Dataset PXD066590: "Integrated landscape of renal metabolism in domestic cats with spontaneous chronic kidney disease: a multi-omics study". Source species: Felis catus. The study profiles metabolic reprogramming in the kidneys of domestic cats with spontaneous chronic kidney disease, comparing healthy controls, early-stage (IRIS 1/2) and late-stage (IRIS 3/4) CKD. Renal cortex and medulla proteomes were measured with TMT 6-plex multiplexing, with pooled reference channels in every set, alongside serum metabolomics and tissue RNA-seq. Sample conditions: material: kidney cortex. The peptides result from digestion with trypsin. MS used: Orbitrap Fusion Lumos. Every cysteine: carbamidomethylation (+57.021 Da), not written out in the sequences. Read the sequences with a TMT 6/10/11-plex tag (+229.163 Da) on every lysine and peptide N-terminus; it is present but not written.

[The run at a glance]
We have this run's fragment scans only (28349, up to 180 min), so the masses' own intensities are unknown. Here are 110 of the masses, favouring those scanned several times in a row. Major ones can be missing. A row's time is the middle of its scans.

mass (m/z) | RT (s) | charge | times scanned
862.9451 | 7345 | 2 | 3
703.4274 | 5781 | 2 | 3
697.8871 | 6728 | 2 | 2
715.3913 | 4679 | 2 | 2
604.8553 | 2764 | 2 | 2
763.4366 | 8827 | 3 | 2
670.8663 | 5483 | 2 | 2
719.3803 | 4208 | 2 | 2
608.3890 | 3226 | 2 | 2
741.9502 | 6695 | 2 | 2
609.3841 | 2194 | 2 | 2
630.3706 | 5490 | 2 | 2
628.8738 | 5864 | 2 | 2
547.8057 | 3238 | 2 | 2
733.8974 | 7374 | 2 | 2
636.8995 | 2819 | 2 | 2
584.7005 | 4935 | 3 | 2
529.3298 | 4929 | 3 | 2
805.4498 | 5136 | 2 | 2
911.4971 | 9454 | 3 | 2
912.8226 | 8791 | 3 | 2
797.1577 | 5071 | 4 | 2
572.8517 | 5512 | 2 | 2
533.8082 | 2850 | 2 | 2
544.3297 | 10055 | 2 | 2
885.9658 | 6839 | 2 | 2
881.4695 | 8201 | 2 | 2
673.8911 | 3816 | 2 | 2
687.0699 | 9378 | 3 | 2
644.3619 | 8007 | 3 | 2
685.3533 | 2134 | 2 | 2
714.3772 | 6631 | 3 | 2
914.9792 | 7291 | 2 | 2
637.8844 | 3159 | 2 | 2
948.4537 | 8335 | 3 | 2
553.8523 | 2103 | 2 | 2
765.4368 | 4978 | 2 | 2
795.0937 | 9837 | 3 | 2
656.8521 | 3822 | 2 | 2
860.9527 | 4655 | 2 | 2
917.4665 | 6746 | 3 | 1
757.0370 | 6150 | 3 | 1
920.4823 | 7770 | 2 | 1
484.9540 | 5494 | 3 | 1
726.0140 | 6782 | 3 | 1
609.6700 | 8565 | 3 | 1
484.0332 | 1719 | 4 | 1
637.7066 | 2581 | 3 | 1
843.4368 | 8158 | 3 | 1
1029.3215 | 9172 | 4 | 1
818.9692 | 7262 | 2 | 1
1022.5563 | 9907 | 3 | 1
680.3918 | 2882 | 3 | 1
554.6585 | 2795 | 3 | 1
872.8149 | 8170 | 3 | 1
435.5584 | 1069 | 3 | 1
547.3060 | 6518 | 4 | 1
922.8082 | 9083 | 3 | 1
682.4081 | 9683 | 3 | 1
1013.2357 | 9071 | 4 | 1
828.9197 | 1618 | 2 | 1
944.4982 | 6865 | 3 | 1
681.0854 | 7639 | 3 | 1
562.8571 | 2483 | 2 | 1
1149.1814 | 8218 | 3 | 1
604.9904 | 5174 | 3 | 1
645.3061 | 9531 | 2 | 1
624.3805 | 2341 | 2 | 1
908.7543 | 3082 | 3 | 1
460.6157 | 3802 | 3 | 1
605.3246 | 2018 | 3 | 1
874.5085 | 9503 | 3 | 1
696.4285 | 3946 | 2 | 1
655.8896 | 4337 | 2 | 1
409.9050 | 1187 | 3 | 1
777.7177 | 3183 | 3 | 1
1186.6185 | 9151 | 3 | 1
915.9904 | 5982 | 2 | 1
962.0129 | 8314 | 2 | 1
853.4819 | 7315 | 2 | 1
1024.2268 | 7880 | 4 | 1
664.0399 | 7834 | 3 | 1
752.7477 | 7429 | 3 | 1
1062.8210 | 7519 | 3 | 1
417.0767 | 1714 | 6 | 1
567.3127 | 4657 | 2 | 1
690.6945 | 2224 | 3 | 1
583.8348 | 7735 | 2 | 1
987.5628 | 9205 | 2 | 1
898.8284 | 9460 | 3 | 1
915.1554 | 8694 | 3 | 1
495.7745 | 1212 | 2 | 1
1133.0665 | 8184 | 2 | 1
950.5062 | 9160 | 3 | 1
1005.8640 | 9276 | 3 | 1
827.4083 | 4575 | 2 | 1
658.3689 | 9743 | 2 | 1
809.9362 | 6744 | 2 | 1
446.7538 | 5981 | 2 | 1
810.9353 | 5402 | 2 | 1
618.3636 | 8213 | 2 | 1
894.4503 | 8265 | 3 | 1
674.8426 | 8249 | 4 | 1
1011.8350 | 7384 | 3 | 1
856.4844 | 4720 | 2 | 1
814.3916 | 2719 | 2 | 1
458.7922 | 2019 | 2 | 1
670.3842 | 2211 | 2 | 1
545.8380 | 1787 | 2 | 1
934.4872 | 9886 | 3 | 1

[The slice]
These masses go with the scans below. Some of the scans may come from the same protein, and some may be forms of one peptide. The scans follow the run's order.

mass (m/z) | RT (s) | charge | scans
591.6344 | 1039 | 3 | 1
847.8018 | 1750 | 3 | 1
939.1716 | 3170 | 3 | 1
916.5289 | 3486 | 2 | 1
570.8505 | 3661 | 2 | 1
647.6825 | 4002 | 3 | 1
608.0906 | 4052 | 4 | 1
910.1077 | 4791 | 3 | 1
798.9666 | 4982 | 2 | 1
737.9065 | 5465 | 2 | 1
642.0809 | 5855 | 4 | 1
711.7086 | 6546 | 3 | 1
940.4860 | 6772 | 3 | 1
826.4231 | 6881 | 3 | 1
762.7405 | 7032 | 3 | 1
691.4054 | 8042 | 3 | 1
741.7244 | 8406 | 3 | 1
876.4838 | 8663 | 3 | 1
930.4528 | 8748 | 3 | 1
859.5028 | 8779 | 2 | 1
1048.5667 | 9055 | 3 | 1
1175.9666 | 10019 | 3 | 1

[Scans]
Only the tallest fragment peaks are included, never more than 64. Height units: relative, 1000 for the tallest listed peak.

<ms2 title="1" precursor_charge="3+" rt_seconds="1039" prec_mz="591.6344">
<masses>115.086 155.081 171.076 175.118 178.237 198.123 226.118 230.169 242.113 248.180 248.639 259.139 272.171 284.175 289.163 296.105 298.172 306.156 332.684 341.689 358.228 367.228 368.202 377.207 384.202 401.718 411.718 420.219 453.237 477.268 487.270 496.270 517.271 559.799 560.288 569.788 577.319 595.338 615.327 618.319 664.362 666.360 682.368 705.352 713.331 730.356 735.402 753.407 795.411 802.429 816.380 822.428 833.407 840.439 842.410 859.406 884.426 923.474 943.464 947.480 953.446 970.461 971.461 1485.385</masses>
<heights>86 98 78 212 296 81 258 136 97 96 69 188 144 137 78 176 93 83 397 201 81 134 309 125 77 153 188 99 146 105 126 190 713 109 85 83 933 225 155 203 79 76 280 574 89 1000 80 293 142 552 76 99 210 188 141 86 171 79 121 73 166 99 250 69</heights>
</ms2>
Peptide candidates:
#1 QEQDPGSPQPAHPR, probability 99%
Protein: Drebrin like (A0ABI7X5Z9)
Peak assignments:
m/z 175.118: y1
m/z 272.171: y2
m/z 577.319: y5
m/z 289.163: y5++
m/z 802.429: y7
m/z 401.718: y7++
m/z 358.228: b1
m/z 487.270: b2
m/z 615.327: b3
m/z 730.356: b4
m/z 884.426: b6
m/z 971.461: b7
m/z 560.288: y5-NH3
m/z 713.331: b4-NH3
m/z 953.446: b7-H2O
m/z 943.464: a7
m/z 242.113: PGS internal
m/z 306.156: PAH internal
m/z 230.169: cleaved tag

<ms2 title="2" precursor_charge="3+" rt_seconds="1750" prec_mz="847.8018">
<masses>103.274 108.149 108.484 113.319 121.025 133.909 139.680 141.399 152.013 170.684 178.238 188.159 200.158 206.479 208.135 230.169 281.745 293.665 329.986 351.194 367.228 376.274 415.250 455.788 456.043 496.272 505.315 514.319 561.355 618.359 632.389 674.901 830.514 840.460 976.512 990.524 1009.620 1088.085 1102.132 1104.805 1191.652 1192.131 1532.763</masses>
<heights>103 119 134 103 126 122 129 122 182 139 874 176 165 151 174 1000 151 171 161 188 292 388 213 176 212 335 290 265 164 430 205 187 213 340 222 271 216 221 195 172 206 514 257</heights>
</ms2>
Peptide candidates:
#1 HEVGKPEISENTEAANK with an M+1 precursor, probability 98%
Protein: LIM zinc-binding domain-containing protein (LIMA1, A0ABI8ABU0)
Peak assignments:
m/z 376.274: y1
m/z 561.355: y3
m/z 632.389: y4
m/z 367.228: b1
m/z 496.272: b2
m/z 1009.620: b5
m/z 505.315: b5++
m/z 618.359: b7++
m/z 674.901: b8++
m/z 990.524: b14++
m/z 230.169: cleaved tag

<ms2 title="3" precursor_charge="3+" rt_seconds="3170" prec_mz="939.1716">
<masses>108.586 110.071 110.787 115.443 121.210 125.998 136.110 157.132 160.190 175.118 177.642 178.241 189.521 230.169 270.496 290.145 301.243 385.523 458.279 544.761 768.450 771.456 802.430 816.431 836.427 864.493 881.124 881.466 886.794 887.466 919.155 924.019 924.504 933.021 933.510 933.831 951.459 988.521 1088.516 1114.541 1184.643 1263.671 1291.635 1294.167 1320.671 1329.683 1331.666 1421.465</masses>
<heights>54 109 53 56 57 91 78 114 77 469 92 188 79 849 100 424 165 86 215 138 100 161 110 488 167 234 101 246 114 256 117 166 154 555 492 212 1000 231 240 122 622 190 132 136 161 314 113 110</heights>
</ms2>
Peptide candidates:
#1 VETNYDHWKPVPEKDDR, probability 99%
Protein: N-acylethanolamine-hydrolyzing acid amidase (NAAA, A0ABI7X3P4)
Peak assignments:
m/z 175.118: y1
m/z 290.145: y2
m/z 988.521: y6
m/z 1184.643: y8
m/z 771.456: y9++
m/z 864.493: y10++
m/z 933.021: y11++
m/z 458.279: b2
m/z 836.427: b5
m/z 951.459: b6
m/z 1088.516: b7
m/z 544.761: b7++
m/z 816.431: b9++
m/z 1263.671: b15++
m/z 924.019: y11-H2O++
m/z 924.504: y11-NH3++
m/z 301.243: a1
m/z 110.071: imm(H)
m/z 230.169: cleaved tag

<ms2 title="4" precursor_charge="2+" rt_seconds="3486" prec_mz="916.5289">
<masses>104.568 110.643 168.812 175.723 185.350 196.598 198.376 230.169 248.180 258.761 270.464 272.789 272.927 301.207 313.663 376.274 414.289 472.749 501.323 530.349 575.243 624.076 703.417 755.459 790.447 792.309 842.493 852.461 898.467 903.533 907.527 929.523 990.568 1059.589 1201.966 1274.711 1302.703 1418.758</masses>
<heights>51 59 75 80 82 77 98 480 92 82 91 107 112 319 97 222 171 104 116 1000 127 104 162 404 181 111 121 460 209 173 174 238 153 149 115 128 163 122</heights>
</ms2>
Peptide candidates:
#1 ALSTTSISSPQPGK, probability 99%
Protein: Drebrin like (A0ABI7X5Z9)
Peak assignments:
m/z 376.274: y1
m/z 530.349: y3
m/z 755.459: y5
m/z 842.493: y6
m/z 929.523: y7
m/z 1418.758: y12
m/z 301.207: b1
m/z 414.289: b2
m/z 501.323: b3
m/z 703.417: b5
m/z 790.447: b6
m/z 903.533: b7
m/z 990.568: b8
m/z 1302.703: b11
m/z 1059.589: b9-H2O
m/z 1274.711: a11
m/z 907.527: precursor-H2O++
m/z 230.169: cleaved tag

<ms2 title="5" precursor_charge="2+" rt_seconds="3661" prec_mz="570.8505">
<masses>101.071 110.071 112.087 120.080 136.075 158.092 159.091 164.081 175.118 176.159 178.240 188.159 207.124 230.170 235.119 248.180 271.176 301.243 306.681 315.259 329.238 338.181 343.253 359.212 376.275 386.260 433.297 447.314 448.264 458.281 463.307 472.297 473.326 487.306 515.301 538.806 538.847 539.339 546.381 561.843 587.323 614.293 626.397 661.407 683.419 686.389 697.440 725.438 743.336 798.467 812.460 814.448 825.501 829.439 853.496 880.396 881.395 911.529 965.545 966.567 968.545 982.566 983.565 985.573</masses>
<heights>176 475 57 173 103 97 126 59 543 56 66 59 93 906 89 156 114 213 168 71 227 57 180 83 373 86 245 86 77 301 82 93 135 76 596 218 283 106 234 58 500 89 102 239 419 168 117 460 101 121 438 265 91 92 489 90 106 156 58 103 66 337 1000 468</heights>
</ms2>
Peptide candidates:
#1 VEGPLQIR, probability 99%
Protein: ATP binding cassette subfamily D member 1 (ABCD1, A0ABI7VXG5)
Peak assignments:
m/z 175.118: y1
m/z 626.397: y5
m/z 683.419: y6
m/z 812.460: y7
m/z 329.238: b1
m/z 458.281: b2
m/z 515.301: b3
m/z 725.438: b5
m/z 853.496: b6
m/z 158.092: y1-NH3
m/z 271.176: y2-NH3
m/z 301.243: a1
m/z 487.306: a3
m/z 697.440: a5
m/z 825.501: a6
m/z 561.843: precursor-H2O++
m/z 101.071: imm(Q)
m/z 112.087: imm(R-NH3)
m/z 230.170: cleaved tag

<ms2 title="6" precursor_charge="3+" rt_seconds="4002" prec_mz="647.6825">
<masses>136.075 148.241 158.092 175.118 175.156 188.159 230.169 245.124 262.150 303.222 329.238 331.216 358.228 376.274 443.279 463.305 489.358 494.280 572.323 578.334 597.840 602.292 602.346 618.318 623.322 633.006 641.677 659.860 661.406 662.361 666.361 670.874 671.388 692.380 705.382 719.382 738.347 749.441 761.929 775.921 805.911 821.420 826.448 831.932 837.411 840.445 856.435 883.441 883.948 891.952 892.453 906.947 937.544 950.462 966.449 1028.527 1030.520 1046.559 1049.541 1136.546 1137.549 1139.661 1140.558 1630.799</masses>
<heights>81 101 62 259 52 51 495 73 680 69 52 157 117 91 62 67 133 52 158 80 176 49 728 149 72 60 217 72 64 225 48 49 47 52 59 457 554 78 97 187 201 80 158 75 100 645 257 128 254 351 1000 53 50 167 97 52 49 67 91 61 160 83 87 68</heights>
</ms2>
Peptide candidates:
#1 TYEDVKENLESR, probability 99%
Protein: Sulfurtransferase (A0ABI7XSB2)
Peak assignments:
m/z 175.118: y1
m/z 262.150: y2
m/z 618.318: y5
m/z 602.346: y8++
m/z 659.860: y9++
m/z 805.911: y11++
m/z 331.216: b1
m/z 494.280: b2
m/z 623.322: b3
m/z 738.347: b4
m/z 837.411: b5
m/z 597.840: b6++
m/z 662.361: b7++
m/z 719.382: b8++
m/z 775.921: b9++
m/z 840.445: b10++
m/z 158.092: y1-NH3
m/z 245.124: y2-NH3
m/z 831.932: b10-NH3++
m/z 303.222: a1
m/z 641.677: precursor-H2O+++
m/z 136.075: imm(Y)
m/z 230.169: cleaved tag
Apparently also in the isolation window: VESFEEVAR, 2+, precursor 647.85. Ions: b4 692.380, b5 821.420, b6 950.462, y8 966.449

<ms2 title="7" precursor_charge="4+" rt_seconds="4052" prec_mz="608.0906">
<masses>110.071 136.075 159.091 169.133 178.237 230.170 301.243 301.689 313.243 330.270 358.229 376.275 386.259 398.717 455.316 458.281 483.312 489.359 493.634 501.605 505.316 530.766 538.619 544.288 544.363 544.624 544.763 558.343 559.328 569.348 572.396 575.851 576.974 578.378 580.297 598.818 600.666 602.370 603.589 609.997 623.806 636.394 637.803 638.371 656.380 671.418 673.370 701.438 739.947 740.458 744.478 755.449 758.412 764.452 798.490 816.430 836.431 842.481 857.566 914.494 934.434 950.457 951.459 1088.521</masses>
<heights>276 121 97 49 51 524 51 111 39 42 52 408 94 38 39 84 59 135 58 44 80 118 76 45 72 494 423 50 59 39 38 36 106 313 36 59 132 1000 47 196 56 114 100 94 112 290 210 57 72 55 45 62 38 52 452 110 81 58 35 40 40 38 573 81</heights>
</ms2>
Relative to scan 3, this peptide measures about 386.16 Da lighter. Recurring here: scan 3's b2, b5, b6, b7, b7++ and b9++. Shifted by that mass, divided by the ion's charge: scan 3's y6 to 602.370 (y3 here), y8 to 798.490 (y5 here), y9++ to 578.378 (y6++ here), y10++ to 671.418 (y7++ here), y11++ to 739.947 (y8++ here).
Peptide candidates:
#1 VETNYDHWKPVPEK, probability 99%
Protein: N-acylethanolamine-hydrolyzing acid amidase (NAAA, A0ABI7X3P4)
Peak assignments:
m/z 376.275: y1
m/z 505.316: y2
m/z 602.370: y3
m/z 301.689: y3++
m/z 701.438: y4
m/z 798.490: y5
m/z 578.378: y6++
m/z 671.418: y7++
m/z 739.947: y8++
m/z 493.634: y8+++
m/z 458.281: b2
m/z 559.328: b3
m/z 673.370: b4
m/z 836.431: b5
m/z 951.459: b6
m/z 1088.521: b7
m/z 544.763: b7++
m/z 637.803: b8++
m/z 816.430: b9++
m/z 544.624: b9+++
m/z 576.974: b10+++
m/z 914.494: b11++
m/z 609.997: b11+++
m/z 934.434: b6-NH3
m/z 301.243: a1
m/z 603.589: precursor-H2O++++
m/z 455.316: KP internal
m/z 110.071: imm(H)
m/z 136.075: imm(Y)
m/z 159.091: imm(W)
m/z 230.170: cleaved tag

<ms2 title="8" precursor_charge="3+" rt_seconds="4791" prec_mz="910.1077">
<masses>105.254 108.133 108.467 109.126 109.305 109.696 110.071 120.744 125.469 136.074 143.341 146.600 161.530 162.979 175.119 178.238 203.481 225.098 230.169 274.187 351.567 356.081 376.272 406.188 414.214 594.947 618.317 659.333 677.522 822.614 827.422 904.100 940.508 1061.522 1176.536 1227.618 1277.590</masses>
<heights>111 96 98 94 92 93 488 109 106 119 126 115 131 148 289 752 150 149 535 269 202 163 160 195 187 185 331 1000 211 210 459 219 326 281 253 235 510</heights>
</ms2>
Peptide candidates:
#1 WENPALGTESHTDSLQN[Deamidated]GSAEVR, probability 90%
Protein: LIM zinc-binding domain-containing protein (LIMA1, A0ABI8ABU0)
Peak assignments:
m/z 175.119: y1
m/z 274.187: y2
m/z 618.317: y6
m/z 1061.522: y10
m/z 1176.536: y11
m/z 1277.590: y12
m/z 659.333: b3
m/z 827.422: b5
m/z 940.508: b6
m/z 1227.618: b9
m/z 904.100: precursor-H2O+++
m/z 225.098: SH internal
m/z 110.071: imm(H)
m/z 230.169: cleaved tag

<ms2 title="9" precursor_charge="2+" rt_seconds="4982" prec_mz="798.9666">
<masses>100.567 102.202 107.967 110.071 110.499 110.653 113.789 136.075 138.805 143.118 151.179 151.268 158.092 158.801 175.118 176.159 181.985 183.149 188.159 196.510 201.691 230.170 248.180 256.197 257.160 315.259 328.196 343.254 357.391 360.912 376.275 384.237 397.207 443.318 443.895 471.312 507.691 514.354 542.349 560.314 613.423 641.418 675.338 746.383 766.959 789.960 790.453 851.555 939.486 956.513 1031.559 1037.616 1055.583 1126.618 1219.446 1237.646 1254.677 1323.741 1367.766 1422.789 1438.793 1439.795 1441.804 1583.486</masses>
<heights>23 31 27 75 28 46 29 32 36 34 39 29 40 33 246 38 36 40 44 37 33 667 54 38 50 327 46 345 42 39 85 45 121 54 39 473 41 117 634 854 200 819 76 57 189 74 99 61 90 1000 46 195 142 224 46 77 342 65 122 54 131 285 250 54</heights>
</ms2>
Peptide candidates:
#1 IQAVPLADSQAVR, probability 99%
Protein: Plectin (PYGM, A0ABI7VWS5)
Peak assignments:
m/z 175.118: y1
m/z 560.314: y5
m/z 675.338: y6
m/z 746.383: y7
m/z 956.513: y9
m/z 1055.583: y10
m/z 1126.618: y11
m/z 1254.677: y12
m/z 343.254: b1
m/z 471.312: b2
m/z 542.349: b3
m/z 641.418: b4
m/z 851.555: b6
m/z 1037.616: b8
m/z 1323.741: b11
m/z 158.092: y1-NH3
m/z 257.160: y2-NH3
m/z 328.196: y3-NH3
m/z 939.486: y9-NH3
m/z 1237.646: y12-NH3
m/z 315.259: a1
m/z 443.318: a2
m/z 514.354: a3
m/z 613.423: a4
m/z 789.960: precursor-H2O++
m/z 790.453: precursor-NH3++
m/z 397.207: PLAD internal
m/z 230.170: cleaved tag

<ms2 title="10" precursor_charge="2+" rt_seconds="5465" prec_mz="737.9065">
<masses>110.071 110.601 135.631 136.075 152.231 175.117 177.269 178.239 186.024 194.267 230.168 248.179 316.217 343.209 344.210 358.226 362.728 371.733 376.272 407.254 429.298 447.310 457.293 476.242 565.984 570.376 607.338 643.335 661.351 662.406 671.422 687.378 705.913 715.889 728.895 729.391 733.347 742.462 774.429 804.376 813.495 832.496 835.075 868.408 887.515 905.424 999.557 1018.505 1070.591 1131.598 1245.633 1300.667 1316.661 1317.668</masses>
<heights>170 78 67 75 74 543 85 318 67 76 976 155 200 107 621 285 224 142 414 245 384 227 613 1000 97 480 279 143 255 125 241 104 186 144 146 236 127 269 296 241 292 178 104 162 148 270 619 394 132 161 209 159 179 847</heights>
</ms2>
Peptide candidates:
#1 NLLTAAADATER, probability 99%
Protein: ATP binding cassette subfamily D member 1 (ABCD1, A0ABI7VXG5)
Peak assignments:
m/z 175.117: y1
m/z 476.242: y4
m/z 733.347: y7
m/z 804.376: y8
m/z 905.424: y9
m/z 1018.505: y10
m/z 1131.598: y11
m/z 344.210: b1
m/z 457.293: b2
m/z 570.376: b3
m/z 671.422: b4
m/z 742.462: b5
m/z 813.495: b6
m/z 999.557: b8
m/z 1070.591: b9
m/z 316.217: a1
m/z 429.298: a2
m/z 728.895: precursor-H2O++
m/z 729.391: precursor-NH3++
m/z 230.168: cleaved tag

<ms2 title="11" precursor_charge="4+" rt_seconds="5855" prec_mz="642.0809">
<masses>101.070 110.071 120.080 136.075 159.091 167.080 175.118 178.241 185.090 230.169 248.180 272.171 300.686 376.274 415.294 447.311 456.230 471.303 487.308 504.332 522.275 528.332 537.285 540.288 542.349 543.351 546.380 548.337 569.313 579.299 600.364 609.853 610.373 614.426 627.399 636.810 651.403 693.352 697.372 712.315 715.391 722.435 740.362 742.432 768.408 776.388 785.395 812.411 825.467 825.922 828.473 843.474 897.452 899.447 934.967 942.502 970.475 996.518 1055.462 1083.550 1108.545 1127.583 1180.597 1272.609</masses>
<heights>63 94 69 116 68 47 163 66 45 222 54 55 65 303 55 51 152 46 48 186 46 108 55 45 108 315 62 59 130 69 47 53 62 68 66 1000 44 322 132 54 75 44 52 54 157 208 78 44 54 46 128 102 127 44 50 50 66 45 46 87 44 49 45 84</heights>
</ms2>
Peptide candidates:
#1 RVDGAEWGGDLPSVEAQLGSHR, probability 99%
Protein: Plectin (PYGM, A0ABI7VWS5)
Peak assignments:
m/z 175.118: y1
m/z 456.230: y4
m/z 569.313: y5
m/z 697.372: y6
m/z 768.408: y7
m/z 897.452: y8
m/z 996.518: y9
m/z 1083.550: y10
m/z 1180.597: y11
m/z 600.364: b3
m/z 300.686: b3++
m/z 522.275: b7++
m/z 579.299: b9++
m/z 1272.609: b10
m/z 636.810: b10++
m/z 693.352: b11++
m/z 785.395: b13++
m/z 899.447: b15++
m/z 934.967: b16++
m/z 776.388: b13-H2O++
m/z 825.922: b14-H2O++
m/z 167.080: PS-H2O internal
m/z 185.090: PS internal
m/z 101.070: imm(Q)
m/z 110.071: imm(H)
m/z 159.091: imm(W)
m/z 230.169: cleaved tag
Apparently also in the isolation window: AIEEGVNHMWTVSAFQQHPR, 4+, precursor 642.33. Ions: y2 272.171, y4 537.285, y6 812.411, b7 942.502, y8 970.475

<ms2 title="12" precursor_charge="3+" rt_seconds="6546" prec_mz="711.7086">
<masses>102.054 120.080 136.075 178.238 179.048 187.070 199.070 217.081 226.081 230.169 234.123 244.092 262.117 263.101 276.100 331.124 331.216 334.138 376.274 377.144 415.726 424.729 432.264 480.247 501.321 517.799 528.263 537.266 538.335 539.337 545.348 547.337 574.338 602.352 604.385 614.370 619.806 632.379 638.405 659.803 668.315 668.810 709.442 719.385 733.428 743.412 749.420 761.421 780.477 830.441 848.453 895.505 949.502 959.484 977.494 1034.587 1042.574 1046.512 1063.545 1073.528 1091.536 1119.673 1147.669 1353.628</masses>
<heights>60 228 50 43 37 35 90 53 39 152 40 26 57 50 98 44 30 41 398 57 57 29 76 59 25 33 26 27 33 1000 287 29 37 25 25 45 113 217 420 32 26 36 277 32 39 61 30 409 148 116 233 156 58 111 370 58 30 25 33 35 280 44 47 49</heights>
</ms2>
Peptide candidates:
#1 TTLSESENFDAAVYK, probability 99%
Protein: N-acylethanolamine-hydrolyzing acid amidase (NAAA, A0ABI7X3P4)
Peak assignments:
m/z 376.274: y1
m/z 539.337: y2
m/z 638.405: y3
m/z 709.442: y4
m/z 780.477: y5
m/z 895.505: y6
m/z 1042.574: y7
m/z 331.216: b1
m/z 432.264: b2
m/z 545.348: b3
m/z 632.379: b4
m/z 761.421: b5
m/z 848.453: b6
m/z 977.494: b7
m/z 1091.536: b8
m/z 1353.628: b10
m/z 614.370: b4-H2O
m/z 743.412: b5-H2O
m/z 830.441: b6-H2O
m/z 959.484: b7-H2O
m/z 1073.528: b8-H2O
m/z 604.385: a4
m/z 733.428: a5
m/z 949.502: a7
m/z 1063.545: a8
m/z 187.070: DA internal
m/z 199.070: SE-H2O internal
m/z 217.081: SE internal
m/z 226.081: EN-H2O internal
m/z 234.123: NF-CO internal
m/z 244.092: EN internal
m/z 262.117: NF internal
m/z 263.101: FD internal
m/z 331.124: SEN internal
m/z 334.138: FDA internal
m/z 377.144: NFD internal
m/z 102.054: imm(E)
m/z 120.080: imm(F)
m/z 136.075: imm(Y)
m/z 230.169: cleaved tag

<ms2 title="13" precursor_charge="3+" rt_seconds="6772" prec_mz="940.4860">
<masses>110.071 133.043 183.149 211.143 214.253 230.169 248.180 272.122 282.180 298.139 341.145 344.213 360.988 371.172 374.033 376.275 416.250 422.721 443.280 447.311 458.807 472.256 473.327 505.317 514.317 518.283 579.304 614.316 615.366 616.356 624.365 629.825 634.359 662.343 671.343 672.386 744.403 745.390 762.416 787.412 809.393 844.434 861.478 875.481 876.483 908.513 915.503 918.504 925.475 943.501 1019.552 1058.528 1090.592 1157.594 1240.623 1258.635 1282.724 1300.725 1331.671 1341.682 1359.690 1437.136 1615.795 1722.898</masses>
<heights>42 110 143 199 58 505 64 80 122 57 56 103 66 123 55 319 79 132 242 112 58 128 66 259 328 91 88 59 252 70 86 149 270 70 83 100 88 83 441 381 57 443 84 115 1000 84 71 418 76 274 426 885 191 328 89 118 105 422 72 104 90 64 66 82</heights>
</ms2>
Peptide candidates:
#1 NVATGDGVDVTTCPLATGVQEEK, probability 99%
Protein: Cystatin E/M (CST6, A0ABI8AIL8)
Peak assignments:
m/z 376.275: y1
m/z 505.317: y2
m/z 634.359: y3
m/z 762.416: y4
m/z 861.478: y5
m/z 918.504: y6
m/z 1019.552: y7
m/z 1090.592: y8
m/z 1300.725: y10
m/z 344.213: b1
m/z 443.280: b2
m/z 514.317: b3
m/z 615.366: b4
m/z 672.386: b5
m/z 787.412: b6
m/z 844.434: b7
m/z 943.501: b8
m/z 1058.528: b9
m/z 1157.594: b10
m/z 1258.635: b11
m/z 1359.690: b12
m/z 744.403: y4-H2O
m/z 745.390: y4-NH3
m/z 1282.724: y10-H2O
m/z 1240.623: b11-H2O
m/z 1341.682: b12-H2O
m/z 915.503: a8
m/z 183.149: PL-CO internal
m/z 211.143: PL internal
m/z 272.122: DGV internal
m/z 282.180: PLA internal
m/z 371.172: CPL internal
m/z 133.043: imm(C(cam))
m/z 230.169: cleaved tag

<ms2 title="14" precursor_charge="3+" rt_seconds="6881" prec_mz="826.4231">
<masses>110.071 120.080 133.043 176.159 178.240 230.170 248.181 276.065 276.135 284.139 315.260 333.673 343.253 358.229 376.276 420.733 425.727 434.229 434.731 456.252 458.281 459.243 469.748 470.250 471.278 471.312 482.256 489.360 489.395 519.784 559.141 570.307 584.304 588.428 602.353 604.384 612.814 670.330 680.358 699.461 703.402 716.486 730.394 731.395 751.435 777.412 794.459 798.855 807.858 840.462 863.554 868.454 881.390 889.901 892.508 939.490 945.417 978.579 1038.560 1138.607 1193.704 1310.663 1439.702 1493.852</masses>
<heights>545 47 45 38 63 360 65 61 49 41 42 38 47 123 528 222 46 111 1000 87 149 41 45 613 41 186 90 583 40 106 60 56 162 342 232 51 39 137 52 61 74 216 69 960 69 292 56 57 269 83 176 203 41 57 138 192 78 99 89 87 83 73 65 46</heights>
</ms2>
Peptide candidates:
#1 QLMEHAVEGDCDFQVLK, probability 99%
Protein: Alpha-2-HS-glycoprotein (AHSG, A0ABI7YYG7)
Peak assignments:
m/z 376.276: y1
m/z 489.360: y2
m/z 588.428: y3
m/z 716.486: y4
m/z 863.554: y5
m/z 978.579: y6
m/z 1138.607: y7
m/z 1310.663: y9
m/z 1439.702: y10
m/z 358.229: b1
m/z 471.312: b2
m/z 602.353: b3
m/z 731.395: b4
m/z 868.454: b5
m/z 434.731: b5++
m/z 939.490: b6
m/z 470.250: b6++
m/z 1038.560: b7
m/z 519.784: b7++
m/z 584.304: b8++
m/z 612.814: b9++
m/z 670.330: b10++
m/z 807.858: b12++
m/z 881.390: b13++
m/z 945.417: b14++
m/z 699.461: y4-NH3
m/z 425.727: b5-H2O++
m/z 798.855: b12-H2O++
m/z 703.402: a4
m/z 840.462: a5
m/z 276.065: DC internal
m/z 276.135: FQ internal
m/z 110.071: imm(H)
m/z 120.080: imm(F)
m/z 133.043: imm(C(cam))
m/z 230.170: cleaved tag

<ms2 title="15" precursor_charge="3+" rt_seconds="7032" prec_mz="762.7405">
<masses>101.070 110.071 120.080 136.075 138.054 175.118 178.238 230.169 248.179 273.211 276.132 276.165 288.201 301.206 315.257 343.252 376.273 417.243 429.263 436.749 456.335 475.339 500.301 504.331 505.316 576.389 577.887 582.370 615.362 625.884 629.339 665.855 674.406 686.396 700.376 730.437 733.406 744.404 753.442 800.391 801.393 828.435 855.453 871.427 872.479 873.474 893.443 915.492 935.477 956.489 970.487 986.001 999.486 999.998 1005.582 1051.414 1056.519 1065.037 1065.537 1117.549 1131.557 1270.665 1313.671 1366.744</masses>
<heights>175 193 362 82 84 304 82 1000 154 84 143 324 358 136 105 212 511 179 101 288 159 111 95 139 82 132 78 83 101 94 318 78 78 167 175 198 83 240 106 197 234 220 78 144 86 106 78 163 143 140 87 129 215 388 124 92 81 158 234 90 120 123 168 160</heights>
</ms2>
Peptide candidates:
#1 AQAEAQQPVFDALRDELR, probability 99%
Protein: Plectin (PYGM, A0ABI7VWS5)
Peak assignments:
m/z 175.118: y1
m/z 288.201: y2
m/z 417.243: y3
m/z 872.479: y7
m/z 436.749: y7++
m/z 665.855: y11++
m/z 301.206: b1
m/z 429.263: b2
m/z 500.301: b3
m/z 629.339: b4
m/z 700.376: b5
m/z 828.435: b6
m/z 956.489: b7
m/z 935.477: b15++
m/z 999.998: b16++
m/z 855.453: y7-NH3
m/z 970.487: y8-NH3
m/z 1117.549: y9-NH3
m/z 1313.671: y11-NH3
m/z 273.211: a1
m/z 101.070: imm(Q)
m/z 120.080: imm(F)
m/z 230.169: cleaved tag

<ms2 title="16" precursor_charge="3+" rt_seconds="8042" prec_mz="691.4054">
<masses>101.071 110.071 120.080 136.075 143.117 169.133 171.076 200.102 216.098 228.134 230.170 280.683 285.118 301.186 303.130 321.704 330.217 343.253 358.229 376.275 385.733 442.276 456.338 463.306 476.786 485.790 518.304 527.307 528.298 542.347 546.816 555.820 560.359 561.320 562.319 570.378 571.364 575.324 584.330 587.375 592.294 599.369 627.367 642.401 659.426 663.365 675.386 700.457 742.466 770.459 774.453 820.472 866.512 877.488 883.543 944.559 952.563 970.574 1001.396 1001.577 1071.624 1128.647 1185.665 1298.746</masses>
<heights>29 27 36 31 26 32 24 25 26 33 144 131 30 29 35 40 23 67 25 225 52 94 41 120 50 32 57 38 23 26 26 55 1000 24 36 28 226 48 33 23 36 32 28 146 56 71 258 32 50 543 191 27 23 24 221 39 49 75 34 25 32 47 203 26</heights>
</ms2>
Peptide candidates:
#1 LLDAQLSTGGIVDPSK, probability 99%
Protein: Plectin (PYGM, A0ABI7VWS5)
Peak assignments:
m/z 376.275: y1
m/z 463.306: y2
m/z 560.359: y3
m/z 280.683: y3++
m/z 675.386: y4
m/z 774.453: y5
m/z 944.559: y7
m/z 1001.577: y8
m/z 343.253: b1
m/z 456.338: b2
m/z 571.364: b3
m/z 642.401: b4
m/z 770.459: b5
m/z 883.543: b6
m/z 970.574: b7
m/z 1071.624: b8
m/z 1128.647: b9
m/z 1185.665: b10
m/z 1298.746: b11
m/z 542.347: y3-H2O
m/z 866.512: b6-NH3
m/z 952.563: b7-H2O
m/z 742.466: a5
m/z 200.102: AQ internal
m/z 216.098: TGG internal
m/z 228.134: GGI internal
m/z 303.130: STGG internal
m/z 101.071: imm(Q)
m/z 230.170: cleaved tag

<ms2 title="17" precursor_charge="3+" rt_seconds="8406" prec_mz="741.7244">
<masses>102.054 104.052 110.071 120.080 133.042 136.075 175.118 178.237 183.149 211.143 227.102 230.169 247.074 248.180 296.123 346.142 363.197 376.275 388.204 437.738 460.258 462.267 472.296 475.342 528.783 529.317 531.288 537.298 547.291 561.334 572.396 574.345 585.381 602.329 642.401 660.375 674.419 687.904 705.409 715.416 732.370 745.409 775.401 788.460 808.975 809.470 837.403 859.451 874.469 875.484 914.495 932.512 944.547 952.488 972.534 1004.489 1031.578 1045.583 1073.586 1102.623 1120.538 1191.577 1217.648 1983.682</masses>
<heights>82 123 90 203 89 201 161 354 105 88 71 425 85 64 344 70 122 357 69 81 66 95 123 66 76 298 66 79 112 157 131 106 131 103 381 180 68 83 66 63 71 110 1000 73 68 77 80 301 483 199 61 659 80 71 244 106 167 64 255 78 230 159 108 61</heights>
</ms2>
Peptide candidates: unknown

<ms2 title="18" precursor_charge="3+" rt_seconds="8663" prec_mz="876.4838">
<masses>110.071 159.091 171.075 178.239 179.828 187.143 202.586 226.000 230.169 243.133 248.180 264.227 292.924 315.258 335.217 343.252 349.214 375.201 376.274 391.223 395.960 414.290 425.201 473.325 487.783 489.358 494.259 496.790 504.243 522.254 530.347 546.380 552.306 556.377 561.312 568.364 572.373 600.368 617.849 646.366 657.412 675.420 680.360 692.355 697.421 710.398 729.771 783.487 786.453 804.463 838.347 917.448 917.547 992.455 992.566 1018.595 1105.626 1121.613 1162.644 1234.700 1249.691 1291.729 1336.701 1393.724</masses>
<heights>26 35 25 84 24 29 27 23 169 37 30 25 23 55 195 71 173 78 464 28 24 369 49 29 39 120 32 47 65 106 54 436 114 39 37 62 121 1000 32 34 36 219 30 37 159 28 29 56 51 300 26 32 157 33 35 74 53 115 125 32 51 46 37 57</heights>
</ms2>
Peptide candidates:
#1 IAWPPPTELGSSGSTLEEGIK, probability 99%
Protein: LIM zinc-binding domain-containing protein (LIMA1, A0ABI8ABU0)
Peak assignments:
m/z 376.274: y1
m/z 489.358: y2
m/z 546.380: y3
m/z 675.420: y4
m/z 804.463: y5
m/z 917.547: y6
m/z 1018.595: y7
m/z 1105.626: y8
m/z 1162.644: y9
m/z 1336.701: y11
m/z 1393.724: y12
m/z 343.252: b1
m/z 414.290: b2
m/z 600.368: b3
m/z 697.421: b4
m/z 992.566: b7
m/z 1121.613: b8
m/z 1234.700: b9
m/z 1291.729: b10
m/z 657.412: y4-H2O
m/z 786.453: y5-H2O
m/z 315.258: a1
m/z 572.373: a3
m/z 243.133: EL internal
m/z 425.201: PPTE internal
m/z 522.254: PPPTE internal
m/z 159.091: imm(W)
m/z 230.169: cleaved tag

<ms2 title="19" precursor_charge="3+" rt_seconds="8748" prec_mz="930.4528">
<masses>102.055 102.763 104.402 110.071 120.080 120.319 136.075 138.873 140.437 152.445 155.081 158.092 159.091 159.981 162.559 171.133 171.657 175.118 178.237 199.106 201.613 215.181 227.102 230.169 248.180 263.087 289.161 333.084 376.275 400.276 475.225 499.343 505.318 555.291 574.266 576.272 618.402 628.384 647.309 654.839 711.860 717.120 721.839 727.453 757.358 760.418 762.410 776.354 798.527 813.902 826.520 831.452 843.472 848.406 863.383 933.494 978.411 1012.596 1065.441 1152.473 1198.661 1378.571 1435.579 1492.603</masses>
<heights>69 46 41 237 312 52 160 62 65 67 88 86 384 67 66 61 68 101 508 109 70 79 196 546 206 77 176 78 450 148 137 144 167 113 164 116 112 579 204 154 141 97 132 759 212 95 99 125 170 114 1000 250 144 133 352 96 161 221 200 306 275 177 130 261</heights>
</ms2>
Peptide candidates:
#1 GIVEVVWEGVGGPESSDSEATGEGGR, probability 99%
Protein: Paralemmin 3 (PALM3, A0ABI8ASW0)
Peak assignments:
m/z 175.118: y1
m/z 289.161: y3
m/z 475.225: y5
m/z 576.272: y6
m/z 647.309: y7
m/z 776.354: y8
m/z 863.383: y9
m/z 978.411: y10
m/z 1065.441: y11
m/z 1152.473: y12
m/z 1378.571: y14
m/z 1435.579: y15
m/z 1492.603: y16
m/z 400.276: b2
m/z 499.343: b3
m/z 628.384: b4
m/z 727.453: b5
m/z 826.520: b6
m/z 1012.596: b7
m/z 1198.661: b9
m/z 158.092: y1-NH3
m/z 798.527: a6
m/z 155.081: GP internal
m/z 199.106: PE-CO internal
m/z 227.102: PE internal
m/z 102.055: imm(E)
m/z 159.091: imm(W)
m/z 230.169: cleaved tag

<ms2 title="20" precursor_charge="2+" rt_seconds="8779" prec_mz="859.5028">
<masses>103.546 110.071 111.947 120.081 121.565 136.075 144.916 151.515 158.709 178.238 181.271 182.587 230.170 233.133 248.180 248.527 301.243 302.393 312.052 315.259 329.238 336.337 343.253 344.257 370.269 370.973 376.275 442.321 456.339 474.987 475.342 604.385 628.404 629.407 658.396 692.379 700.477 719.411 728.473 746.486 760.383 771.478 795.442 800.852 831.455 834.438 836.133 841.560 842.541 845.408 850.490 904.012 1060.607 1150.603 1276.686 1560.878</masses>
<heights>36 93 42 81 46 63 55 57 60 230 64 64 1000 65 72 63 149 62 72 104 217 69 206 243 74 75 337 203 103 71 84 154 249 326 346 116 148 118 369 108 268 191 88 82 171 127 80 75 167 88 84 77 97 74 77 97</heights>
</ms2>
Peptide candidates:
#1 VLTDLIDDEVK, probability 99%
Protein: palmitoyl-protein hydrolase (LYPLAL1, A0ABI7W568)
Peak assignments:
m/z 376.275: y1
m/z 475.342: y2
m/z 604.385: y3
m/z 719.411: y4
m/z 834.438: y5
m/z 1060.607: y7
m/z 1276.686: y9
m/z 329.238: b1
m/z 442.321: b2
m/z 658.396: b4
m/z 771.478: b5
m/z 301.243: a1
m/z 850.490: precursor-H2O++
m/z 230.170: cleaved tag

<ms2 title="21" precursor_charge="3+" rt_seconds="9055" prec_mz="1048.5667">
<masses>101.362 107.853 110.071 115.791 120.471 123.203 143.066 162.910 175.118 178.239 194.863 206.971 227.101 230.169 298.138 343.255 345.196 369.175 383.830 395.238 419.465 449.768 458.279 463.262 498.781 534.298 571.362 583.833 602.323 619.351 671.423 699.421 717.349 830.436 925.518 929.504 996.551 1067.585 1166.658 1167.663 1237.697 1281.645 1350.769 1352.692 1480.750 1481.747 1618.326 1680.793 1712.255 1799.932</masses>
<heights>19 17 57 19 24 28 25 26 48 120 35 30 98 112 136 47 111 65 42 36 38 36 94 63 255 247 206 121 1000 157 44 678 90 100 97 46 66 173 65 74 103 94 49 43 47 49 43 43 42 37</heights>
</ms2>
Peptide candidates:
#1 DLLQPEAAVALLEAQAGTGHVIDPATSAR, probability 99%
Protein: Plectin (PYGM, A0ABI7VWS5)
Peak assignments:
m/z 175.118: y1
m/z 602.323: y6
m/z 717.349: y7
m/z 830.436: y8
m/z 929.504: y9
m/z 1281.645: y13
m/z 1352.692: y14
m/z 1480.750: y15
m/z 345.196: b1
m/z 458.279: b2
m/z 571.362: b3
m/z 699.421: b4
m/z 925.518: b6
m/z 996.551: b7
m/z 1067.585: b8
m/z 1166.658: b9
m/z 1237.697: b10
m/z 1350.769: b11
m/z 671.423: a4
m/z 227.101: PE internal
m/z 298.138: PEA internal
m/z 369.175: PEAA internal
m/z 110.071: imm(H)
m/z 230.169: cleaved tag
m/z 1167.663: b9 iso1
m/z 1481.747: y15 iso1

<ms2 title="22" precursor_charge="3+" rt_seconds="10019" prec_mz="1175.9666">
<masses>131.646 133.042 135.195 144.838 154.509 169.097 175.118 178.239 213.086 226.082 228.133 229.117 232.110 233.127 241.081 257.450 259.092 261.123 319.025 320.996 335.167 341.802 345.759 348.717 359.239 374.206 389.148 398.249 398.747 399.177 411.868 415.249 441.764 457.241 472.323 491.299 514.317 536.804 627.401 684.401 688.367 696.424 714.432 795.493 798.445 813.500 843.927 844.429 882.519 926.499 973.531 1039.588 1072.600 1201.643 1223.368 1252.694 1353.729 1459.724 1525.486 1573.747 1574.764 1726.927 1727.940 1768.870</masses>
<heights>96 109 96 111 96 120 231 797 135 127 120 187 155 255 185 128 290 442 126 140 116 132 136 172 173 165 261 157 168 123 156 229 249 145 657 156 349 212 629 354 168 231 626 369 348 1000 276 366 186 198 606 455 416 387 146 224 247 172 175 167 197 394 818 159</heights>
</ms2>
Peptide candidates:
#1 GQVLSVCVEEENIIPYITNVLQNPDLALR, probability 99%
Protein: Clathrin heavy chain (CLTC, A0ABI7Z5T9)
Peak assignments:
m/z 175.118: y1
m/z 359.239: y3
m/z 472.323: y4
m/z 684.401: y6
m/z 798.445: y7
m/z 926.499: y8
m/z 1039.588: y9
m/z 1252.694: y11
m/z 1726.927: y15
m/z 415.249: b2
m/z 514.317: b3
m/z 627.401: b4
m/z 714.432: b5
m/z 813.500: b6
m/z 973.531: b7
m/z 1072.600: b8
m/z 1201.643: b9
m/z 1459.724: b11
m/z 696.424: b5-H2O
m/z 795.493: b6-H2O
m/z 213.086: PD internal
m/z 228.133: QV internal
m/z 229.117: VE internal
m/z 233.127: PY-CO internal
m/z 241.081: EE-H2O internal
m/z 259.092: EE internal
m/z 261.123: PY internal
m/z 374.206: IPY internal
m/z 389.148: CVE internal
m/z 688.367: PYITNV internal
m/z 133.042: imm(C(cam))

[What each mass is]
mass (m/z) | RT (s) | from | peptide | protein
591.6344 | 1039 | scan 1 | QEQDPGSPQPAHPR | Drebrin like (A0ABI7X5Z9)
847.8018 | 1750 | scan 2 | HEVGKPEISENTEAANK with an M+1 precursor | LIMA1
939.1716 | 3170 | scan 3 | VETNYDHWKPVPEKDDR | NAAA
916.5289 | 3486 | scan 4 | ALSTTSISSPQPGK | Drebrin like (A0ABI7X5Z9)
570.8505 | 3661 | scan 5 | VEGPLQIR | ABCD1
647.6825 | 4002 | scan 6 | TYEDVKENLESR | Sulfurtransferase (A0ABI7XSB2)
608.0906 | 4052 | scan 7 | VETNYDHWKPVPEK | NAAA
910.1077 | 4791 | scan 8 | WENPALGTESHTDSLQN[Deamidated]GSAEVR | LIMA1
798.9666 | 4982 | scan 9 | IQAVPLADSQAVR | PYGM
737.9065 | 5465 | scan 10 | NLLTAAADATER | ABCD1
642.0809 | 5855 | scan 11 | RVDGAEWGGDLPSVEAQLGSHR | PYGM
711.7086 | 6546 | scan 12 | TTLSESENFDAAVYK | NAAA
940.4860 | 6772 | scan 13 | NVATGDGVDVTTCPLATGVQEEK | CST6
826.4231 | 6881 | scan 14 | QLMEHAVEGDCDFQVLK | AHSG
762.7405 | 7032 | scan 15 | AQAEAQQPVFDALRDELR | PYGM
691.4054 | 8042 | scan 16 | LLDAQLSTGGIVDPSK | PYGM
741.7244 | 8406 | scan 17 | unknown | -
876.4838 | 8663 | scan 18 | IAWPPPTELGSSGSTLEEGIK | LIMA1
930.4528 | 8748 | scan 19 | GIVEVVWEGVGGPESSDSEATGEGGR | PALM3
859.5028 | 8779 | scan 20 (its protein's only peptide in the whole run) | VLTDLIDDEVK | LYPLAL1 (rests on one peptide)
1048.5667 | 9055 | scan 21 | DLLQPEAAVALLEAQAGTGHVIDPATSAR | PYGM
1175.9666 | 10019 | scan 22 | GQVLSVCVEEENIIPYITNVLQNPDLALR | CLTC

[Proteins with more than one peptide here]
- Scans 1 and 4: 2 peptides of Drebrin like (A0ABI7X5Z9). These scans cover residues 354-367 and 376-389 of its 536 residues.
- Scans 2, 8 and 18: 3 peptides of LIM zinc-binding domain-containing protein (LIMA1, A0ABI8ABU0). These scans cover residues 96-118, 190-206 and 550-570 of its 780 residues.
- Scans 3, 7 and 12: 3 peptides of N-acylethanolamine-hydrolyzing acid amidase (NAAA, A0ABI7X3P4). These scans cover residues 221-235 and 283-299 of its 357 residues.
- Scans 5 and 10: 2 peptides of ATP binding cassette subfamily D member 1 (ABCD1, A0ABI7VXG5). These scans cover residues 390-401 and 457-464 of its 733 residues.
- Scans 9, 11, 15, 16 and 21: 5 peptides of Plectin (PYGM, A0ABI7VWS5). These scans cover residues 579-600, 1178-1195, 1274-1286, 3088-3116 and 3174-3189 of its 4588 residues.